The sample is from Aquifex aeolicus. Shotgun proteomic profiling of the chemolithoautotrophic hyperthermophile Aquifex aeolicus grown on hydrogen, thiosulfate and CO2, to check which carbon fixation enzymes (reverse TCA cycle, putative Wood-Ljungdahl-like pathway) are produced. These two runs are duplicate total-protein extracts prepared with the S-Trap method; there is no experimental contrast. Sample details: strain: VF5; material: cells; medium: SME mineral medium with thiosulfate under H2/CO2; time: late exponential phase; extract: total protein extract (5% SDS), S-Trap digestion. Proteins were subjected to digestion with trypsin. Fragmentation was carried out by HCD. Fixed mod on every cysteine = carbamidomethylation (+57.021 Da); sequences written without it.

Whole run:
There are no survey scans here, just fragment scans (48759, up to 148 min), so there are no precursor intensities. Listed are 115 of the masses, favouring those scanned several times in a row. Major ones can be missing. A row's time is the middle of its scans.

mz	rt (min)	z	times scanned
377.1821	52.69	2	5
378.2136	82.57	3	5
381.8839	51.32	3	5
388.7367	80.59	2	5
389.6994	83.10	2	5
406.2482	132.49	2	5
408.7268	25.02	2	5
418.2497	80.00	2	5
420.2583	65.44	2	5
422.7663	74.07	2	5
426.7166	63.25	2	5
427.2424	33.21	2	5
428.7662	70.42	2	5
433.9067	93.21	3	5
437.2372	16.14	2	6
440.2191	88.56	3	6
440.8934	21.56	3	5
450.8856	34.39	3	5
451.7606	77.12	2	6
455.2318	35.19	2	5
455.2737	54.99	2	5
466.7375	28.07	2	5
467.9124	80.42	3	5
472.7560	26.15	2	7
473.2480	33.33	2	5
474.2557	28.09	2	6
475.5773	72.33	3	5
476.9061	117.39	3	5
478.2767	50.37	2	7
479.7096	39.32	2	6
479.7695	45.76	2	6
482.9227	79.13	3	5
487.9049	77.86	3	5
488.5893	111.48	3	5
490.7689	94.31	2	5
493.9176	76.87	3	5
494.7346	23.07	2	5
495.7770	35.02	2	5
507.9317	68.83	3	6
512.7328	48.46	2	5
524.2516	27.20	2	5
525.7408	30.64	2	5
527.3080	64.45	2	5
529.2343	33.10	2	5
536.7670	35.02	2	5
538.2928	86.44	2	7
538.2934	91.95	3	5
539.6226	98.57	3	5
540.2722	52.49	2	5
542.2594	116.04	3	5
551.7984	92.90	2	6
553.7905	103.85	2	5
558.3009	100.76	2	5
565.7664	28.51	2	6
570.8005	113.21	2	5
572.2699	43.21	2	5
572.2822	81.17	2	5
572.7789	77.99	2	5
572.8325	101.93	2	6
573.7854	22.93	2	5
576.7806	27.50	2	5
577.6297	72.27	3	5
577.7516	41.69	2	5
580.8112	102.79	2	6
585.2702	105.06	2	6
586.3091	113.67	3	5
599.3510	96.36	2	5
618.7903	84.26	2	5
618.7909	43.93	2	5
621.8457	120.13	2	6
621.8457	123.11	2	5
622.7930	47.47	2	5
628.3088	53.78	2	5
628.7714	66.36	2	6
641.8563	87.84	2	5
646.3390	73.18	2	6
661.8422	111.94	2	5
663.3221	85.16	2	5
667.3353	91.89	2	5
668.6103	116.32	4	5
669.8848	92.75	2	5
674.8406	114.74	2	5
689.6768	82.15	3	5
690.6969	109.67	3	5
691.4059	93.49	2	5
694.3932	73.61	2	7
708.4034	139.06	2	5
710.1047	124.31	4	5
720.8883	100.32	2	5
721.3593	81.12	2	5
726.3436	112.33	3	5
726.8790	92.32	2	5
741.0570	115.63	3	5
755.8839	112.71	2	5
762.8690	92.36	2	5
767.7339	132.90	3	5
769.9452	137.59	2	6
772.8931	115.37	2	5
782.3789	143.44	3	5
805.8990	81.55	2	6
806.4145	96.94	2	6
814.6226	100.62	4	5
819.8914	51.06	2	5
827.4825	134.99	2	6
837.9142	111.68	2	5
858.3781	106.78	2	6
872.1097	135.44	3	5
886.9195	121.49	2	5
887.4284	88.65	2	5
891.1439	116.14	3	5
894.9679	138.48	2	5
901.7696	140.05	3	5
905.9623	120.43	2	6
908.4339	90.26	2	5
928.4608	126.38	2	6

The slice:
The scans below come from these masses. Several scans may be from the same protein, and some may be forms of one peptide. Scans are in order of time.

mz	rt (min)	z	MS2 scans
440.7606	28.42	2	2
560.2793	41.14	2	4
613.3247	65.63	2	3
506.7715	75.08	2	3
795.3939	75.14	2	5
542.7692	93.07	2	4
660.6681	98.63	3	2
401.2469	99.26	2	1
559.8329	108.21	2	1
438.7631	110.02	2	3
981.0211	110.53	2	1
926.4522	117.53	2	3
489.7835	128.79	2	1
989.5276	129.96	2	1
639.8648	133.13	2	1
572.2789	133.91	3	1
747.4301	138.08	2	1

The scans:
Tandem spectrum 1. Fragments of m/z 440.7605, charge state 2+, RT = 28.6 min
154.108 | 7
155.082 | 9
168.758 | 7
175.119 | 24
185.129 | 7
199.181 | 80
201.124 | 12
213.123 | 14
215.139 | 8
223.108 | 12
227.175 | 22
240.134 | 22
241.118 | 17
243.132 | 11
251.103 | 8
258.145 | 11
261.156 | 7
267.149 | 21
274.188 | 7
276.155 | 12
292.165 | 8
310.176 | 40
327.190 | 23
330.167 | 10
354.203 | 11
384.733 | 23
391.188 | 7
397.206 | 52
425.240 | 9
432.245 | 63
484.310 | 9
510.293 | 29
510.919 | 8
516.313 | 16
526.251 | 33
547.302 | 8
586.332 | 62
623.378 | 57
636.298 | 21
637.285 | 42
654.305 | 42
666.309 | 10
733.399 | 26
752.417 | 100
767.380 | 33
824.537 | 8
What it could be:
- KELISYK (prob. 0.99)
Fragment annotation:
mz,ion
310.18,y2
397.21,y3
510.29,y4
623.38,y5
752.42,y6
258.15,b2
484.31,b4
292.17,y2-H2O
240.13,b2-H2O
241.12,b2-NH3
354.20,b3-NH3
432.25,precursor-NH3²⁺

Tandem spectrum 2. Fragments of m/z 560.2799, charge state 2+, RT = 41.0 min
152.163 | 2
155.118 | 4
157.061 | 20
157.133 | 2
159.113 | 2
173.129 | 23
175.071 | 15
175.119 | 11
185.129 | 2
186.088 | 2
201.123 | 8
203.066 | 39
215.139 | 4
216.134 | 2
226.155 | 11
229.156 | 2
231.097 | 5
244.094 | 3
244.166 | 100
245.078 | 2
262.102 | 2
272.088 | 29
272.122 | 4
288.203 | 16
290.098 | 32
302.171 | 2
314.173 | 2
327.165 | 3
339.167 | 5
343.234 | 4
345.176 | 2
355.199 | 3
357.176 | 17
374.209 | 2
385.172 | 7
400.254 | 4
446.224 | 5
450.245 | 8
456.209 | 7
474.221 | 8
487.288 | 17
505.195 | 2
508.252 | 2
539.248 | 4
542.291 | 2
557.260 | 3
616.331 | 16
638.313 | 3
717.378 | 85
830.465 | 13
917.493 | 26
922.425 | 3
What it could be:
- SDSITESGVPK (prob. 0.99)
Fragment annotation:
mz,ion
244.17,y2
343.23,y3
400.25,y4
487.29,y5
616.33,y6
717.38,y7
830.47,y8
917.49,y9
203.07,b2
290.10,b3
226.16,y2-H2O
450.25,y9-H2O²⁺
508.25,y10-NH3²⁺
272.09,b3-H2O
385.17,b4-H2O
175.07,a2
262.10,a3
173.13,internal SI-CO
201.12,internal SI
215.14,internal IT
231.10,internal TE
302.17,internal SIT

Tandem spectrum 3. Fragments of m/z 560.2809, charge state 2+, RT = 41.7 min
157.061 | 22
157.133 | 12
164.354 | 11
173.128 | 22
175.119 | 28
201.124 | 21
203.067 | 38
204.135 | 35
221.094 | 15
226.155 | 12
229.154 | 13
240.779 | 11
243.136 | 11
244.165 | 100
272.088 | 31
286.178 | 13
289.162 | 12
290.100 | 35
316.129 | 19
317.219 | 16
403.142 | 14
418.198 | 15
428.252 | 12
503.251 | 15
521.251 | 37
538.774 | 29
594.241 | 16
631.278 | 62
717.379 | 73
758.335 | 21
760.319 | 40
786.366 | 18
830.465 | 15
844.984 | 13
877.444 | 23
Same precursor as scan 2. The peaks in common include that scan's b2, b3, y2, y7 and y8.
What it could be:
- SDSITESGVPK (prob. 0.90)
Fragment annotation:
mz,ion
244.17,y2
717.38,y7
830.47,y8
203.07,b2
290.10,b3
226.16,y2-H2O
272.09,b3-H2O

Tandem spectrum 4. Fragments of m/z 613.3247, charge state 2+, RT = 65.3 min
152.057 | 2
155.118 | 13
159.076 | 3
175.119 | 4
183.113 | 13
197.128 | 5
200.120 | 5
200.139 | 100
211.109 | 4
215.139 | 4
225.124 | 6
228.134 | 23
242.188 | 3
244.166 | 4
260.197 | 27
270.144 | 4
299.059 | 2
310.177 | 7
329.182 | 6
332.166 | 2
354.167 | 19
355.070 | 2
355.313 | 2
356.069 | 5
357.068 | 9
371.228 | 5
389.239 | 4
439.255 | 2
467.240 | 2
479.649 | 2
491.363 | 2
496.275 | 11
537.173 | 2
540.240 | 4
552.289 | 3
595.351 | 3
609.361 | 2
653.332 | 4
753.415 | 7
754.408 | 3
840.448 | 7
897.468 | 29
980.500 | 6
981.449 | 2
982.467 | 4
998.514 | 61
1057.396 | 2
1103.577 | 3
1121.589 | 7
What it could be:
- NITGSGSISVYK (prob. 0.99)
Fragment annotation:
mz,ion
310.18,y2
496.28,y4
609.36,y5
753.42,y7
840.45,y8
897.47,y9
998.51,y10
228.13,b2
329.18,b3
980.50,y10-H2O
211.11,b2-NH3
200.14,a2
159.08,internal TG
197.13,internal IT-H2O
215.14,internal IT

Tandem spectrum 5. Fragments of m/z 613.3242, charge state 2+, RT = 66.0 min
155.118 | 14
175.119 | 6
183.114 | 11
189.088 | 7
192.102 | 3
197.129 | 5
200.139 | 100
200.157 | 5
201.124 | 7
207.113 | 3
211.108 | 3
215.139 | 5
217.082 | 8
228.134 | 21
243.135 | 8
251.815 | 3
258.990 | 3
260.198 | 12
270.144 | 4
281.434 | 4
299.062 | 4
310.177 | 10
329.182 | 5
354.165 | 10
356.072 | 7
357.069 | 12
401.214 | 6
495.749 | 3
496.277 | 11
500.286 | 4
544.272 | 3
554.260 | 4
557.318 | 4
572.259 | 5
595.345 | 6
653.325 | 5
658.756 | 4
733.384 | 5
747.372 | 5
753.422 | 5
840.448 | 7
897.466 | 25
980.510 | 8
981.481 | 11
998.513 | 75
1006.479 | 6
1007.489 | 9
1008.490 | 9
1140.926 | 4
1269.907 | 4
Same precursor as scan 4. Shared peaks include scan 4's b2, b3, y2, y4, y7, y8, y9 and y10.
What it could be:
- NITGSGSISVYK (prob. 0.99)
Fragment annotation:
mz,ion
310.18,y2
496.28,y4
753.42,y7
840.45,y8
897.47,y9
998.51,y10
228.13,b2
329.18,b3
980.51,y10-H2O
981.48,y10-NH3
211.11,b2-NH3
200.14,a2
183.11,internal SI-H2O
197.13,internal IT-H2O
201.12,internal SI
215.14,internal IT

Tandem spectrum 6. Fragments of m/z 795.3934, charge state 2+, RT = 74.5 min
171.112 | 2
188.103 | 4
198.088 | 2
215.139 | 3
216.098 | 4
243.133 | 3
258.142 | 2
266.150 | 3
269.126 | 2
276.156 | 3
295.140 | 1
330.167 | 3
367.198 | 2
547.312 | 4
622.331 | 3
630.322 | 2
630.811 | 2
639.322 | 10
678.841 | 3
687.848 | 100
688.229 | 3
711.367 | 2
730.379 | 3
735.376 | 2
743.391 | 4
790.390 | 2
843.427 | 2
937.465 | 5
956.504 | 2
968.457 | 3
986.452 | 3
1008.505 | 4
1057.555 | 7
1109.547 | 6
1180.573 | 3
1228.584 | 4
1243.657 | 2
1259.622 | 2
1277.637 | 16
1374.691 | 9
What it could be:
- NTPPATAFNEGTLEK (prob. 0.99)
Fragment annotation:
mz,ion
276.16,y2
547.31,y5
790.39,y7
937.47,y8
1008.51,y9
1109.55,y10
1277.64,y12
639.32,y12²⁺
1374.69,y13
687.85,y13²⁺
216.10,b2
258.14,y2-H2O
1259.62,y12-H2O
630.32,y12-H2O²⁺
630.81,y12-NH3²⁺
678.84,y13-H2O²⁺
198.09,b2-H2O
295.14,b3-H2O
188.10,a2
215.14,internal TL
243.13,internal LE
266.15,internal PPA
367.20,internal TPPA

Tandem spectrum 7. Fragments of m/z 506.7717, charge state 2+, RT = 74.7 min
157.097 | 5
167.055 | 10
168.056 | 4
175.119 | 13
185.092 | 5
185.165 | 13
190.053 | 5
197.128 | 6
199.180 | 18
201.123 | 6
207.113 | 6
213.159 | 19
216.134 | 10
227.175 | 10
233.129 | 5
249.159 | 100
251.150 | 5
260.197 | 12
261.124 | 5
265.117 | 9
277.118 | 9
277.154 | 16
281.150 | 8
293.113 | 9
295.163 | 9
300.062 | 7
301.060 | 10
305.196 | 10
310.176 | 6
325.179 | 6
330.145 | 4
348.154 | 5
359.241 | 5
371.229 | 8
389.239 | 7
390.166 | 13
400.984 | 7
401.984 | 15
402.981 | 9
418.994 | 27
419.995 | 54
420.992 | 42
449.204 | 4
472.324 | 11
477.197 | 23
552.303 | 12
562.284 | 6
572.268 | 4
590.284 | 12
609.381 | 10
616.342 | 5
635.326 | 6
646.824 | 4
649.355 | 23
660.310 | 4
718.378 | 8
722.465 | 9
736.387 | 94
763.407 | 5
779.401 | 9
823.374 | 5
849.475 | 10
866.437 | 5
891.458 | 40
What it could be:
- YISPYELK (prob. 0.99)
Fragment annotation:
mz,ion
260.20,y2
389.24,y3
552.30,y4
649.36,y5
325.18,y5²⁺
736.39,y6
849.48,y7
277.15,b2
866.44,b7
371.23,y3-H2O
718.38,y6-H2O
249.16,a2
330.15,internal SPY-H2O
348.15,internal SPY
390.17,internal PYE
477.20,internal SPYE

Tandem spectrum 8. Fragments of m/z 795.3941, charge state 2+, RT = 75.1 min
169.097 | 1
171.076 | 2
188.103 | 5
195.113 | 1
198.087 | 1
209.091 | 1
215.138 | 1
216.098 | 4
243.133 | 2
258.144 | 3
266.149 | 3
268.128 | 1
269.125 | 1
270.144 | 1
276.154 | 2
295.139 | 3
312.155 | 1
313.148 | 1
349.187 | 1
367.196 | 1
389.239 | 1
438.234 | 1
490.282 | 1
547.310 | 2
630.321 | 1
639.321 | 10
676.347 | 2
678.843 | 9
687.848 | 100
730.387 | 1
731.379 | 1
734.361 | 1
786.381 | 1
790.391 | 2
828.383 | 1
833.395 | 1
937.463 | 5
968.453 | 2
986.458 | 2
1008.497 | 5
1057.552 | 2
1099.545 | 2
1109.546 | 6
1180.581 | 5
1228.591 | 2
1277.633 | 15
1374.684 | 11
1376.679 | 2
The same precursor as scan 6. Recurring here: that scan's y7, y8, y9, y10, y12, y12²⁺, y13 and y13²⁺.
What it could be:
- NTPPATAFNEGTLEK (prob. 0.99)
Fragment annotation:
mz,ion
276.15,y2
389.24,y3
490.28,y4
547.31,y5
676.35,y6
790.39,y7
937.46,y8
1008.50,y9
1109.55,y10
1180.58,y11
1277.63,y12
639.32,y12²⁺
1374.68,y13
687.85,y13²⁺
216.10,b2
313.15,b3
258.14,y2-H2O
630.32,y12-H2O²⁺
678.84,y13-H2O²⁺
198.09,b2-H2O
295.14,b3-H2O
188.10,a2
786.38,precursor-H2O²⁺
169.10,internal PA
195.11,internal PP
215.14,internal TL
243.13,internal LE
266.15,internal PPA
270.14,internal PAT
367.20,internal TPPA
438.23,internal PPATA

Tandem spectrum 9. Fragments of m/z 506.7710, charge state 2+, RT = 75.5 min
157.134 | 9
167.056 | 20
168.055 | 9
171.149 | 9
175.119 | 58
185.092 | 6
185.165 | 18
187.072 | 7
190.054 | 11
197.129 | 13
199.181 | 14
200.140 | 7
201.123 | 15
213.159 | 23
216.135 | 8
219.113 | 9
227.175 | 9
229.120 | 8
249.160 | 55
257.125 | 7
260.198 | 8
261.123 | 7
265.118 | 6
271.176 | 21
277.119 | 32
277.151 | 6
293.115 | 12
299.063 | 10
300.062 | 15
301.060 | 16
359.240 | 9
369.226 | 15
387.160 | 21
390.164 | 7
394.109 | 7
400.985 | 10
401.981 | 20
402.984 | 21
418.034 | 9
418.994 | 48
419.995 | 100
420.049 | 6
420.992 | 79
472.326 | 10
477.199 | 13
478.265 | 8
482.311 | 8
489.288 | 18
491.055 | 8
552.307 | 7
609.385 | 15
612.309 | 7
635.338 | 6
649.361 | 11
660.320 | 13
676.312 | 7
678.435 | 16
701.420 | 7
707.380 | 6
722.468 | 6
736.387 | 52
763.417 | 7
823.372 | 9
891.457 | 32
The same precursor as scan 7. Shared peaks include scan 7's b2, y2, y4, y5 and y6.
What it could be:
- YISPYELK (prob. 0.90)
Fragment annotation:
mz,ion
260.20,y2
552.31,y4
649.36,y5
736.39,y6
277.15,b2
249.16,a2

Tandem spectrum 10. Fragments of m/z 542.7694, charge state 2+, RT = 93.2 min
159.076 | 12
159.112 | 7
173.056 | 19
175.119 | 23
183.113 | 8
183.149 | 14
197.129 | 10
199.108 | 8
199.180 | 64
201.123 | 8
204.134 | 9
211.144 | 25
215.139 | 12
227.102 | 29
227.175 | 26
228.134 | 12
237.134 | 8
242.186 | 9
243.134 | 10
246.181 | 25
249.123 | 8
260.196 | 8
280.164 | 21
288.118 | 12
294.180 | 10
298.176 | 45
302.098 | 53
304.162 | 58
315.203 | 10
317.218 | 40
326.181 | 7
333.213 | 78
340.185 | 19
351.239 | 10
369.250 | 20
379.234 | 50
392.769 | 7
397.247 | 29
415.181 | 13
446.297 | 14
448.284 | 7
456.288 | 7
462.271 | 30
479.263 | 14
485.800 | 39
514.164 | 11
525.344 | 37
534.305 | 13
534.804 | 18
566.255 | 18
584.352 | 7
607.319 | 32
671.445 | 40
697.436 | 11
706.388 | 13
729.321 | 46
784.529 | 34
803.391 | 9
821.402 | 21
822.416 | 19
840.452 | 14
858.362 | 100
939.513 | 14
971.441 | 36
What it could be:
- ILEYFDER (prob. 0.99)
Fragment annotation:
mz,ion
175.12,y1
304.16,y2
566.26,y4
729.32,y5
858.36,y6
971.44,y7
227.18,b2
199.18,a2

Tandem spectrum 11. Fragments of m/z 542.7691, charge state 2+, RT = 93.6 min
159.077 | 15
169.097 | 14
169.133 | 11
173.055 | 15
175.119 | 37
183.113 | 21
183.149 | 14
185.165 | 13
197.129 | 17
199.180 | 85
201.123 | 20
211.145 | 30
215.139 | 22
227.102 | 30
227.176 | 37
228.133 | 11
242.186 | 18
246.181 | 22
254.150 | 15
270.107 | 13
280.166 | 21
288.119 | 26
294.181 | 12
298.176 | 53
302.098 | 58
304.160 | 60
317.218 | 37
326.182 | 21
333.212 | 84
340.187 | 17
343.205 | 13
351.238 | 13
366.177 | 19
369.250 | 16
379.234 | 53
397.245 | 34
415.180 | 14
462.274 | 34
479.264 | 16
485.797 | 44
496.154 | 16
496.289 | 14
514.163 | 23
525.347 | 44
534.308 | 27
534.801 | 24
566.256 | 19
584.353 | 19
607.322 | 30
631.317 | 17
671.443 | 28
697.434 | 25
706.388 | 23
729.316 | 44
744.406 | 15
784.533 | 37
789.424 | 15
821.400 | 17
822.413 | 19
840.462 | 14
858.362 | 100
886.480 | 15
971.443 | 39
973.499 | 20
Same precursor as scan 10 and at about the same time. Shared peaks include scan 10's b2, y1, y2, y4, y5, y6 and y7.
What it could be:
- ILEYFDER (prob. 0.99)
Fragment annotation:
mz,ion
175.12,y1
304.16,y2
566.26,y4
729.32,y5
858.36,y6
971.44,y7
227.18,b2
199.18,a2

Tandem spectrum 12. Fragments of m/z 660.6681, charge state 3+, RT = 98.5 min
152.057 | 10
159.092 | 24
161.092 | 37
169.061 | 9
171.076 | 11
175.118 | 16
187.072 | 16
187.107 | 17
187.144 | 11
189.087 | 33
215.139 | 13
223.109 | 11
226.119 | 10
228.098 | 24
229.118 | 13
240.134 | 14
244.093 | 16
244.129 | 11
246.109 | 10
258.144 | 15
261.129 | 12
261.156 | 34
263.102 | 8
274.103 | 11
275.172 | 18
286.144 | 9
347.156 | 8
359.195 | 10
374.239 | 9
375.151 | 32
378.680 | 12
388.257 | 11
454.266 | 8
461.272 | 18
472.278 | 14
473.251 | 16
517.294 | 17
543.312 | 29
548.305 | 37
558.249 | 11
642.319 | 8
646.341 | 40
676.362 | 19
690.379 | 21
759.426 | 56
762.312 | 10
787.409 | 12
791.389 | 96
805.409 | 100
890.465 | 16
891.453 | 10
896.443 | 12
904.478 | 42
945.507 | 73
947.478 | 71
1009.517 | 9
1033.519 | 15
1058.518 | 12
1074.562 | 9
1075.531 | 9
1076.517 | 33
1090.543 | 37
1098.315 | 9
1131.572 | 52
What it could be:
- KETLAFDVEGVDQSSINK (prob. 0.99)
Fragment annotation:
mz,ion
261.16,y2
374.24,y3
461.27,y4
548.31,y5
676.36,y6
791.39,y7
890.47,y8
947.48,y9
1076.52,y10
258.14,b2
359.20,b3
472.28,b4
543.31,b5
690.38,b6
805.41,b7
904.48,b8
1033.52,b9
1090.54,b10
244.13,y2-NH3
1058.52,y10-H2O
240.13,b2-H2O
454.27,b4-H2O
169.06,internal EG-H2O
187.07,internal EG
187.14,internal TL-CO
215.14,internal TL
229.12,internal VE
244.09,internal DQ
263.10,internal FD
Likely interfering peptide: TSGEWLEEIQK [z=2] - b2 189.09, b3 246.11, y2 275.17, b4 375.15, y3 388.26, y4 517.29, y5 646.34, y6 759.43, y7 945.51, y9 1131.57

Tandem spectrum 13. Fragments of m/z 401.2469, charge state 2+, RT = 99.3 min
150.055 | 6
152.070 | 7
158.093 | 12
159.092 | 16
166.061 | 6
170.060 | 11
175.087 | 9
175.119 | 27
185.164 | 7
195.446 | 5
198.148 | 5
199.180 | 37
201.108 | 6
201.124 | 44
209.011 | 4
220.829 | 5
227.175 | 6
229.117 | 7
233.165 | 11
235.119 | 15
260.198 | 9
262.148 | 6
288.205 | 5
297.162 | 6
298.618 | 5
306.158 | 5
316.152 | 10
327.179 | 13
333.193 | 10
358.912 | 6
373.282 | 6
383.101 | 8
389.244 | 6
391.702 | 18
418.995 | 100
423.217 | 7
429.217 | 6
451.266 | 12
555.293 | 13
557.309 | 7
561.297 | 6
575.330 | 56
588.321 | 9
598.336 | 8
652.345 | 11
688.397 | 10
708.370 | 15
What it could be:
- LSNNLIK (prob. 0.45)
Fragment annotation:
mz,ion
260.20,y2
373.28,y3
688.40,y6
201.12,b2

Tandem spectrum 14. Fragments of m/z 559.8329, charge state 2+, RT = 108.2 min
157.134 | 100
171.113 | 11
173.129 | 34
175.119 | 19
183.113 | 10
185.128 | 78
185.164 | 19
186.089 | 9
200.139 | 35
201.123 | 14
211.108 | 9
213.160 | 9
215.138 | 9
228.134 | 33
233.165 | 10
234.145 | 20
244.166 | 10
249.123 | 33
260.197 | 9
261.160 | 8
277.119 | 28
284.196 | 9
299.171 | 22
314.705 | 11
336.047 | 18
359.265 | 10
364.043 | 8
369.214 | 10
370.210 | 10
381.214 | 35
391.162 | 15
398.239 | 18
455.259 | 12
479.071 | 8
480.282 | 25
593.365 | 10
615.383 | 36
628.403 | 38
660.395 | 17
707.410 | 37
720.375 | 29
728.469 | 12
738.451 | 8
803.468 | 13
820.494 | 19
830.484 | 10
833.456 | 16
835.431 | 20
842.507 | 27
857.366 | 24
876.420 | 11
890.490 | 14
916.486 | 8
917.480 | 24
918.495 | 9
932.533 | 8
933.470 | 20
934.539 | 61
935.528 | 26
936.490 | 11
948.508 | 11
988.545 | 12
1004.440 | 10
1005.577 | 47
What it could be:
- IANLNIVFSK (prob. 0.99)
Fragment annotation:
mz,ion
234.15,y2
381.21,y3
480.28,y4
593.37,y5
707.41,y6
820.49,y7
934.54,y8
1005.58,y9
185.13,b2
299.17,b3
738.45,b7
803.47,y7-NH3
988.55,y9-NH3
157.13,a2
455.26,internal NLNI

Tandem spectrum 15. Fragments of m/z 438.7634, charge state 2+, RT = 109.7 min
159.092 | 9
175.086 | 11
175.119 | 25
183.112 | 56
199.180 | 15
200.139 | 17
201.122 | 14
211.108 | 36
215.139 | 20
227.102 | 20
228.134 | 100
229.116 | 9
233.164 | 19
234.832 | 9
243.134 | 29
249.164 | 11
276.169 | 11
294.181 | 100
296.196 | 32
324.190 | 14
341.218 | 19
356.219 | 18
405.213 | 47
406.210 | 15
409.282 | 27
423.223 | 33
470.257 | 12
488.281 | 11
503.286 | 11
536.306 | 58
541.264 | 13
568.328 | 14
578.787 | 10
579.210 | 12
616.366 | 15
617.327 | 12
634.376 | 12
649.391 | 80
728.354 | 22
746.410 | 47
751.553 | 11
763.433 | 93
What it could be:
- LNLLEFK (prob. 0.99)
Fragment annotation:
mz,ion
294.18,y2
423.22,y3
536.31,y4
649.39,y5
763.43,y6
228.13,b2
341.22,b3
276.17,y2-H2O
405.21,y3-H2O
746.41,y6-NH3
211.11,b2-NH3
324.19,b3-NH3
200.14,a2
215.14,internal LE-CO
243.13,internal LE
356.22,internal LLE
470.26,internal NLLE
503.29,internal LLEF

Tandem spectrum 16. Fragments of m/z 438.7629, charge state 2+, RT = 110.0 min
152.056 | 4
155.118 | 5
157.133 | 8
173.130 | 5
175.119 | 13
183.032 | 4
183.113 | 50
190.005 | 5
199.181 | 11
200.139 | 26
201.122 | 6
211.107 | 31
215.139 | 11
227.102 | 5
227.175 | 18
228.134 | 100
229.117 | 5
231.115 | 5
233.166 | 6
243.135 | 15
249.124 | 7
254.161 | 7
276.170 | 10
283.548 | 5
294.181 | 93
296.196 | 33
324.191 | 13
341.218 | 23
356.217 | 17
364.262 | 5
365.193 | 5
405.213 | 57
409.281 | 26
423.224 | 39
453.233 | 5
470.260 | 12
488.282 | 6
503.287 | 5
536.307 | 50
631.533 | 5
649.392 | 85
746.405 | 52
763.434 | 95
The same precursor as scan 15 and at about the same time. Shared peaks include that scan's b2, b3, y2, y3, y4, y5 and y6.
What it could be:
- LNLLEFK (prob. 0.99)
Fragment annotation:
mz,ion
294.18,y2
423.22,y3
536.31,y4
649.39,y5
763.43,y6
228.13,b2
341.22,b3
276.17,y2-H2O
405.21,y3-H2O
746.41,y6-NH3
211.11,b2-NH3
324.19,b3-NH3
200.14,a2
199.18,internal LL-CO
215.14,internal LE-CO
227.18,internal LL
243.14,internal LE
356.22,internal LLE
470.26,internal NLLE
503.29,internal LLEF

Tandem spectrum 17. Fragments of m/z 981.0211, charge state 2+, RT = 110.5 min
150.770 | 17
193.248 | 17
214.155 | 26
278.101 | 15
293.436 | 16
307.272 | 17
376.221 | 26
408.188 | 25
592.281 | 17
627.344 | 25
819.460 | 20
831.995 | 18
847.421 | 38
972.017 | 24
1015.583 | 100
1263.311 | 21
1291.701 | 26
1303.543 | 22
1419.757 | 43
What it could be:
- QINSVQEFPVTQTLTQK (prob. 0.90)
Fragment annotation:
mz,ion
376.22,y3
819.46,y7
1015.58,y9
1291.70,y11
1419.76,y12
214.16,a2
972.02,precursor-H2O²⁺

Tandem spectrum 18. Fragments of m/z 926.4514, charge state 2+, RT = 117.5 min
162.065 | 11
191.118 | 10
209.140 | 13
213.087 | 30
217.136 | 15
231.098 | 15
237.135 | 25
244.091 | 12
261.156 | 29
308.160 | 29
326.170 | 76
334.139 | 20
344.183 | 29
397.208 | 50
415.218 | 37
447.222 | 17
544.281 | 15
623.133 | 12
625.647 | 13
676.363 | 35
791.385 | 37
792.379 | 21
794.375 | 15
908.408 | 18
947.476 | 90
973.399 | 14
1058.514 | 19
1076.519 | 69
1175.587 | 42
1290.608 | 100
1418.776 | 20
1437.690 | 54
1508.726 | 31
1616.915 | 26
Compared with scan 12, this peptide measures about 128.09 Da lighter. Shared peaks include scan 12's y2, y6, y7, y9 and y10. Moved by the same mass: scan 12's b3 to 231.10 (b2 here), b4 to 344.18 (b3 here), b5 to 415.22 (b4 here).
What it could be:
- ETLAFDVEGVDQSSINK (prob. 0.99)
Fragment annotation:
mz,ion
261.16,y2
676.36,y6
791.39,y7
947.48,y9
1076.52,y10
1175.59,y11
1290.61,y12
1437.69,y13
1508.73,y14
231.10,b2
344.18,b3
415.22,b4
1058.51,y10-H2O
213.09,b2-H2O
326.17,b3-H2O
397.21,b4-H2O
544.28,b5-H2O
244.09,internal DQ
334.14,internal AFD
447.22,internal LAFD

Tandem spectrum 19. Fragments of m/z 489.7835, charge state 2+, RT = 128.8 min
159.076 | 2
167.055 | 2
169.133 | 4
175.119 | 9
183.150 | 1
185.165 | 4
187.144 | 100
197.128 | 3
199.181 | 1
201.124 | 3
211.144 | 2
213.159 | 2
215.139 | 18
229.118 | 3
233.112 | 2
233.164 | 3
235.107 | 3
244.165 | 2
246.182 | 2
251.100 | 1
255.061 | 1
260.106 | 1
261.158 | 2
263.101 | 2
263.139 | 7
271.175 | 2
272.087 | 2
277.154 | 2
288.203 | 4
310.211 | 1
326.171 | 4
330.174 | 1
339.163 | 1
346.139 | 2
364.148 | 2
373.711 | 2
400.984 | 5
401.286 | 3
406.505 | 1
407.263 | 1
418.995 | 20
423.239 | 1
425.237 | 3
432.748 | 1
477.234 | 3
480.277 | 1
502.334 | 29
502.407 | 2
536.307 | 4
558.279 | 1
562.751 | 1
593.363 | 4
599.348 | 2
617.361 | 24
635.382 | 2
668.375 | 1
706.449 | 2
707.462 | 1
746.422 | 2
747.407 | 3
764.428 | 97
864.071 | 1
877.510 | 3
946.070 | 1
What it could be:
- TLFDTLLR (prob. 0.99)
Fragment annotation:
mz,ion
175.12,y1
288.20,y2
401.29,y3
502.33,y4
617.36,y5
764.43,y6
877.51,y7
215.14,b2
477.23,b4
271.18,y2-NH3
599.35,y5-H2O
746.42,y6-H2O
747.41,y6-NH3
373.71,y6-H2O²⁺
197.13,b2-H2O
187.14,a2
233.16,internal LF-CO
235.11,internal FD-CO
261.16,internal LF
263.10,internal FD
346.14,internal FDT-H2O
364.15,internal FDT

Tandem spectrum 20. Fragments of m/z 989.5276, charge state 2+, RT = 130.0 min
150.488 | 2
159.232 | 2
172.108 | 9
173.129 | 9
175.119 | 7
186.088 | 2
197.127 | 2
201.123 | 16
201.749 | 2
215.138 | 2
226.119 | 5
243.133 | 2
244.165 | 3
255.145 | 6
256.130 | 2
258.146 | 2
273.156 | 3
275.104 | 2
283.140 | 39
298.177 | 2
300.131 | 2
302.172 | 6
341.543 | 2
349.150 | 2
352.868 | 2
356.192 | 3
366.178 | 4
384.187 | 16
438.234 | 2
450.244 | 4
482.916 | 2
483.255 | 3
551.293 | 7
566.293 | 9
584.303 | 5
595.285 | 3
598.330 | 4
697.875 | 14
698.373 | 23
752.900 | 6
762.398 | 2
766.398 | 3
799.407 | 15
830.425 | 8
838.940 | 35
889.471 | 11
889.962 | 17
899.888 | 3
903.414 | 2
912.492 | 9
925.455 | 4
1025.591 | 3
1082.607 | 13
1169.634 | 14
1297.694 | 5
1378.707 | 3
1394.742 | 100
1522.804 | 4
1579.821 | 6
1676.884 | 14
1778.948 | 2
What it could be:
- TVTPGQPQSGLLTFTFQR (prob. 0.99)
Fragment annotation:
mz,ion
175.12,y1
450.24,y3
551.29,y4
698.37,y5
799.41,y6
912.49,y7
1025.59,y8
1082.61,y9
1169.63,y10
1297.69,y11
1394.74,y12
697.88,y12²⁺
1522.80,y13
1579.82,y14
1676.88,y15
838.94,y15²⁺
889.47,y16²⁺
201.12,b2
302.17,b3
584.30,b6
752.90,y13-H2O²⁺
830.43,y15-NH3²⁺
438.23,b5-H2O
566.29,b6-H2O
173.13,a2
186.09,internal GQ
197.13,internal LT-H2O
215.14,internal LT
226.12,internal QP
256.13,internal TPG
258.15,internal SGL
283.14,internal PGQ
298.18,internal VTP
384.19,internal TPGQ
483.26,internal PQSGL
595.29,internal PGQPQS

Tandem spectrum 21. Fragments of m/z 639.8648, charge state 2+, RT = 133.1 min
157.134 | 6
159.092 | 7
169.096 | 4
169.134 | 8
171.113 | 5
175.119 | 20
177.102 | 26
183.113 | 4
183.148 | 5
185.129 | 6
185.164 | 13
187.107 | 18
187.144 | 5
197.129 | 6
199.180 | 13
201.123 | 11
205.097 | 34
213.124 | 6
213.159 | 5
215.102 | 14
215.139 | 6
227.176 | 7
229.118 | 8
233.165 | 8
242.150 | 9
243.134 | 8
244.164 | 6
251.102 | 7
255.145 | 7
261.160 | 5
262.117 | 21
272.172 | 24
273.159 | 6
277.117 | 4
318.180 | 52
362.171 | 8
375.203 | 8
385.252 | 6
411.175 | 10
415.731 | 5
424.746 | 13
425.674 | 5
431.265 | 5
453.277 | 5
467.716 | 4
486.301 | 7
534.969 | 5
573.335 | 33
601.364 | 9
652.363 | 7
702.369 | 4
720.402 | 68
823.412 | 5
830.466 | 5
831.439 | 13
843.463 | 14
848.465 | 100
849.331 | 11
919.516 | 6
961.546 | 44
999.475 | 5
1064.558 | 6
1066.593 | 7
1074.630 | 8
What it could be:
- GFLLQFSTLPR (prob. 0.99)
Fragment annotation:
mz,ion
175.12,y1
272.17,y2
385.25,y3
486.30,y4
573.34,y5
720.40,y6
848.47,y7
961.55,y8
1074.63,y9
205.10,b2
318.18,b3
431.27,b4
255.15,y2-NH3
831.44,y7-NH3
415.73,y7-H2O²⁺
177.10,a2
187.14,internal TL-CO
197.13,internal TL-H2O
199.18,internal LL-CO
215.14,internal TL
227.18,internal LL
233.17,internal FL-CO
242.15,internal LQ
261.16,internal FL

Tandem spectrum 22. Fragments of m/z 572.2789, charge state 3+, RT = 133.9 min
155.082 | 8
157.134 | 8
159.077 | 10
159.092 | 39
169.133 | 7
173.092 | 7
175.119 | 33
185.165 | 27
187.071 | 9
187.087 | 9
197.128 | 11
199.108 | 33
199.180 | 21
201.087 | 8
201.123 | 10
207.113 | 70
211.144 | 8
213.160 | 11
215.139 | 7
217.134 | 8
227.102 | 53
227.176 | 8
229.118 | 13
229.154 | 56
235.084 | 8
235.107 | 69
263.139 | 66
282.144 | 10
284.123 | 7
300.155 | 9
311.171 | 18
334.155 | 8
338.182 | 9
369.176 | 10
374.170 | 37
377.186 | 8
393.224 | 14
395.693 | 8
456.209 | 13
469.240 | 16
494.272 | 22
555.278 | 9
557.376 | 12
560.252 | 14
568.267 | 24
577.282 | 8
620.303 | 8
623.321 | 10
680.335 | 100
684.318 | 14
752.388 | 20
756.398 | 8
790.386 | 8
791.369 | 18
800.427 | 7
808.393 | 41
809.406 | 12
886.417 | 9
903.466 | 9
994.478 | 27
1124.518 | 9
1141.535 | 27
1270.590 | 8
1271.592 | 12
What it could be:
- AYIPEFWQGETAFR (prob. 0.99)
Fragment annotation:
mz,ion
175.12,y1
393.22,y3
494.27,y4
680.34,y6
808.39,y7
994.48,y8
1141.54,y9
1270.59,y10
684.32,y11²⁺
235.11,b2
790.39,y7-H2O
791.37,y7-NH3
395.69,y7-H2O²⁺
1124.52,y9-NH3
207.11,a2
155.08,internal TA-H2O
159.08,internal GE-CO
173.09,internal TA
187.07,internal GE
199.11,internal PE-CO
211.14,internal IP
227.10,internal PE
334.16,internal FW
374.17,internal PEF
560.25,internal PEFW
159.09,immonium W
1271.59,y10 isotope

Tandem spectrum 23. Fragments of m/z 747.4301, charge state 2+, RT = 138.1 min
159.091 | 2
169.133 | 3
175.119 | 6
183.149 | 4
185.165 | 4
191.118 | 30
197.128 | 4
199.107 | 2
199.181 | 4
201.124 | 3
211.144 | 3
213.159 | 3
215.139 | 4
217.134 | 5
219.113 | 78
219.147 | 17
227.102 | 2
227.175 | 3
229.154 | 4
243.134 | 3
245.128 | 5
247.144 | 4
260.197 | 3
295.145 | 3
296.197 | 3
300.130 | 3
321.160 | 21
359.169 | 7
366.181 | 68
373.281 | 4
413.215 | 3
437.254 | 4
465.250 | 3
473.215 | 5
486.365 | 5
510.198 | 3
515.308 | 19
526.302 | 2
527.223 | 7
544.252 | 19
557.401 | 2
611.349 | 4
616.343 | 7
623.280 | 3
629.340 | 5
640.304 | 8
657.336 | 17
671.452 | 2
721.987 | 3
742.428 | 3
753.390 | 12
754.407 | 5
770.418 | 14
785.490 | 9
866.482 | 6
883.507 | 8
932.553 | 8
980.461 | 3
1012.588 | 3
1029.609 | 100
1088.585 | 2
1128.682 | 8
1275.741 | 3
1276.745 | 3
What it could be:
- AFFVPFNNAILIK (prob. 0.99)
Fragment annotation:
mz,ion
260.20,y2
373.28,y3
486.37,y4
557.40,y5
785.49,y7
932.55,y8
1029.61,y9
515.31,y9²⁺
1128.68,y10
1275.74,y11
219.11,b2
366.18,b3
465.25,b4
1012.59,y9-NH3
191.12,a2
437.25,a4
169.13,internal VP-CO
197.13,internal VP
199.18,internal IL-CO
217.13,internal PF-CO
219.15,internal FV-CO
227.18,internal IL
245.13,internal PF
247.14,internal FV
295.15,internal FF
300.13,internal NNA
359.17,internal PFN
413.22,internal NNAI
473.22,internal PFNN
544.25,internal PFNNA
657.34,internal PFNNAI
1276.75,y11 isotope

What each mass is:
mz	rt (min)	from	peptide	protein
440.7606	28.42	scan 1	KELISYK	Type II/III secretion system secretin-like domain-containing protein (O66850)
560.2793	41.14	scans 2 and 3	SDSITESGVPK	Type II/III secretion system secretin-like domain-containing protein (O66850)
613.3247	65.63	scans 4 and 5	NITGSGSISVYK	Type II/III secretion system secretin-like domain-containing protein (O66850)
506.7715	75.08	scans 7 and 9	YISPYELK	Type II/III secretion system secretin-like domain-containing protein (O66850)
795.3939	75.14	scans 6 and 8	NTPPATAFNEGTLEK	Type II/III secretion system secretin-like domain-containing protein (O66850)
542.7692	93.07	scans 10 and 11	ILEYFDER	Type II/III secretion system secretin-like domain-containing protein (O66850)
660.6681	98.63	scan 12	KETLAFDVEGVDQSSINK	Type II/III secretion system secretin-like domain-containing protein (O66850)
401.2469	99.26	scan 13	LSNNLIK (only a guess)	Type II/III secretion system secretin-like domain-containing protein (O66850), if the peptide is right
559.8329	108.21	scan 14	IANLNIVFSK	Type II/III secretion system secretin-like domain-containing protein (O66850)
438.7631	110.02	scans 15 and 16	LNLLEFK	Type II/III secretion system secretin-like domain-containing protein (O66850)
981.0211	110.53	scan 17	QINSVQEFPVTQTLTQK	Type II/III secretion system secretin-like domain-containing protein (O66850)
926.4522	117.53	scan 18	ETLAFDVEGVDQSSINK	Type II/III secretion system secretin-like domain-containing protein (O66850)
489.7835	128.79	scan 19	TLFDTLLR	Type II/III secretion system secretin-like domain-containing protein (O66850)
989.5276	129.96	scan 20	TVTPGQPQSGLLTFTFQR	Type II/III secretion system secretin-like domain-containing protein (O66850)
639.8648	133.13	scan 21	GFLLQFSTLPR	Type II/III secretion system secretin-like domain-containing protein (O66850)
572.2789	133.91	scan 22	AYIPEFWQGETAFR	Type II/III secretion system secretin-like domain-containing protein (O66850)
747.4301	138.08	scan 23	AFFVPFNNAILIK	Type II/III secretion system secretin-like domain-containing protein (O66850)

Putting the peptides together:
- Scans 1, 2, 3, 4, 5, 6, 7, 8, 9, 10, 11, 12, 14, 15, 16, 17, 18, 19, 20, 21, 22 and 23: 16 peptides of Type II/III secretion system secretin-like domain-containing protein (aq_585, O66850). These scans cover residues 25-36, 45-52, 97-106, 135-145, 186-193, 212-229, 373-380, 405-426, 429-441, 493-524, 527-533, 614-630 and 660-670 of its 705 residues. Scan 13 may belong here too.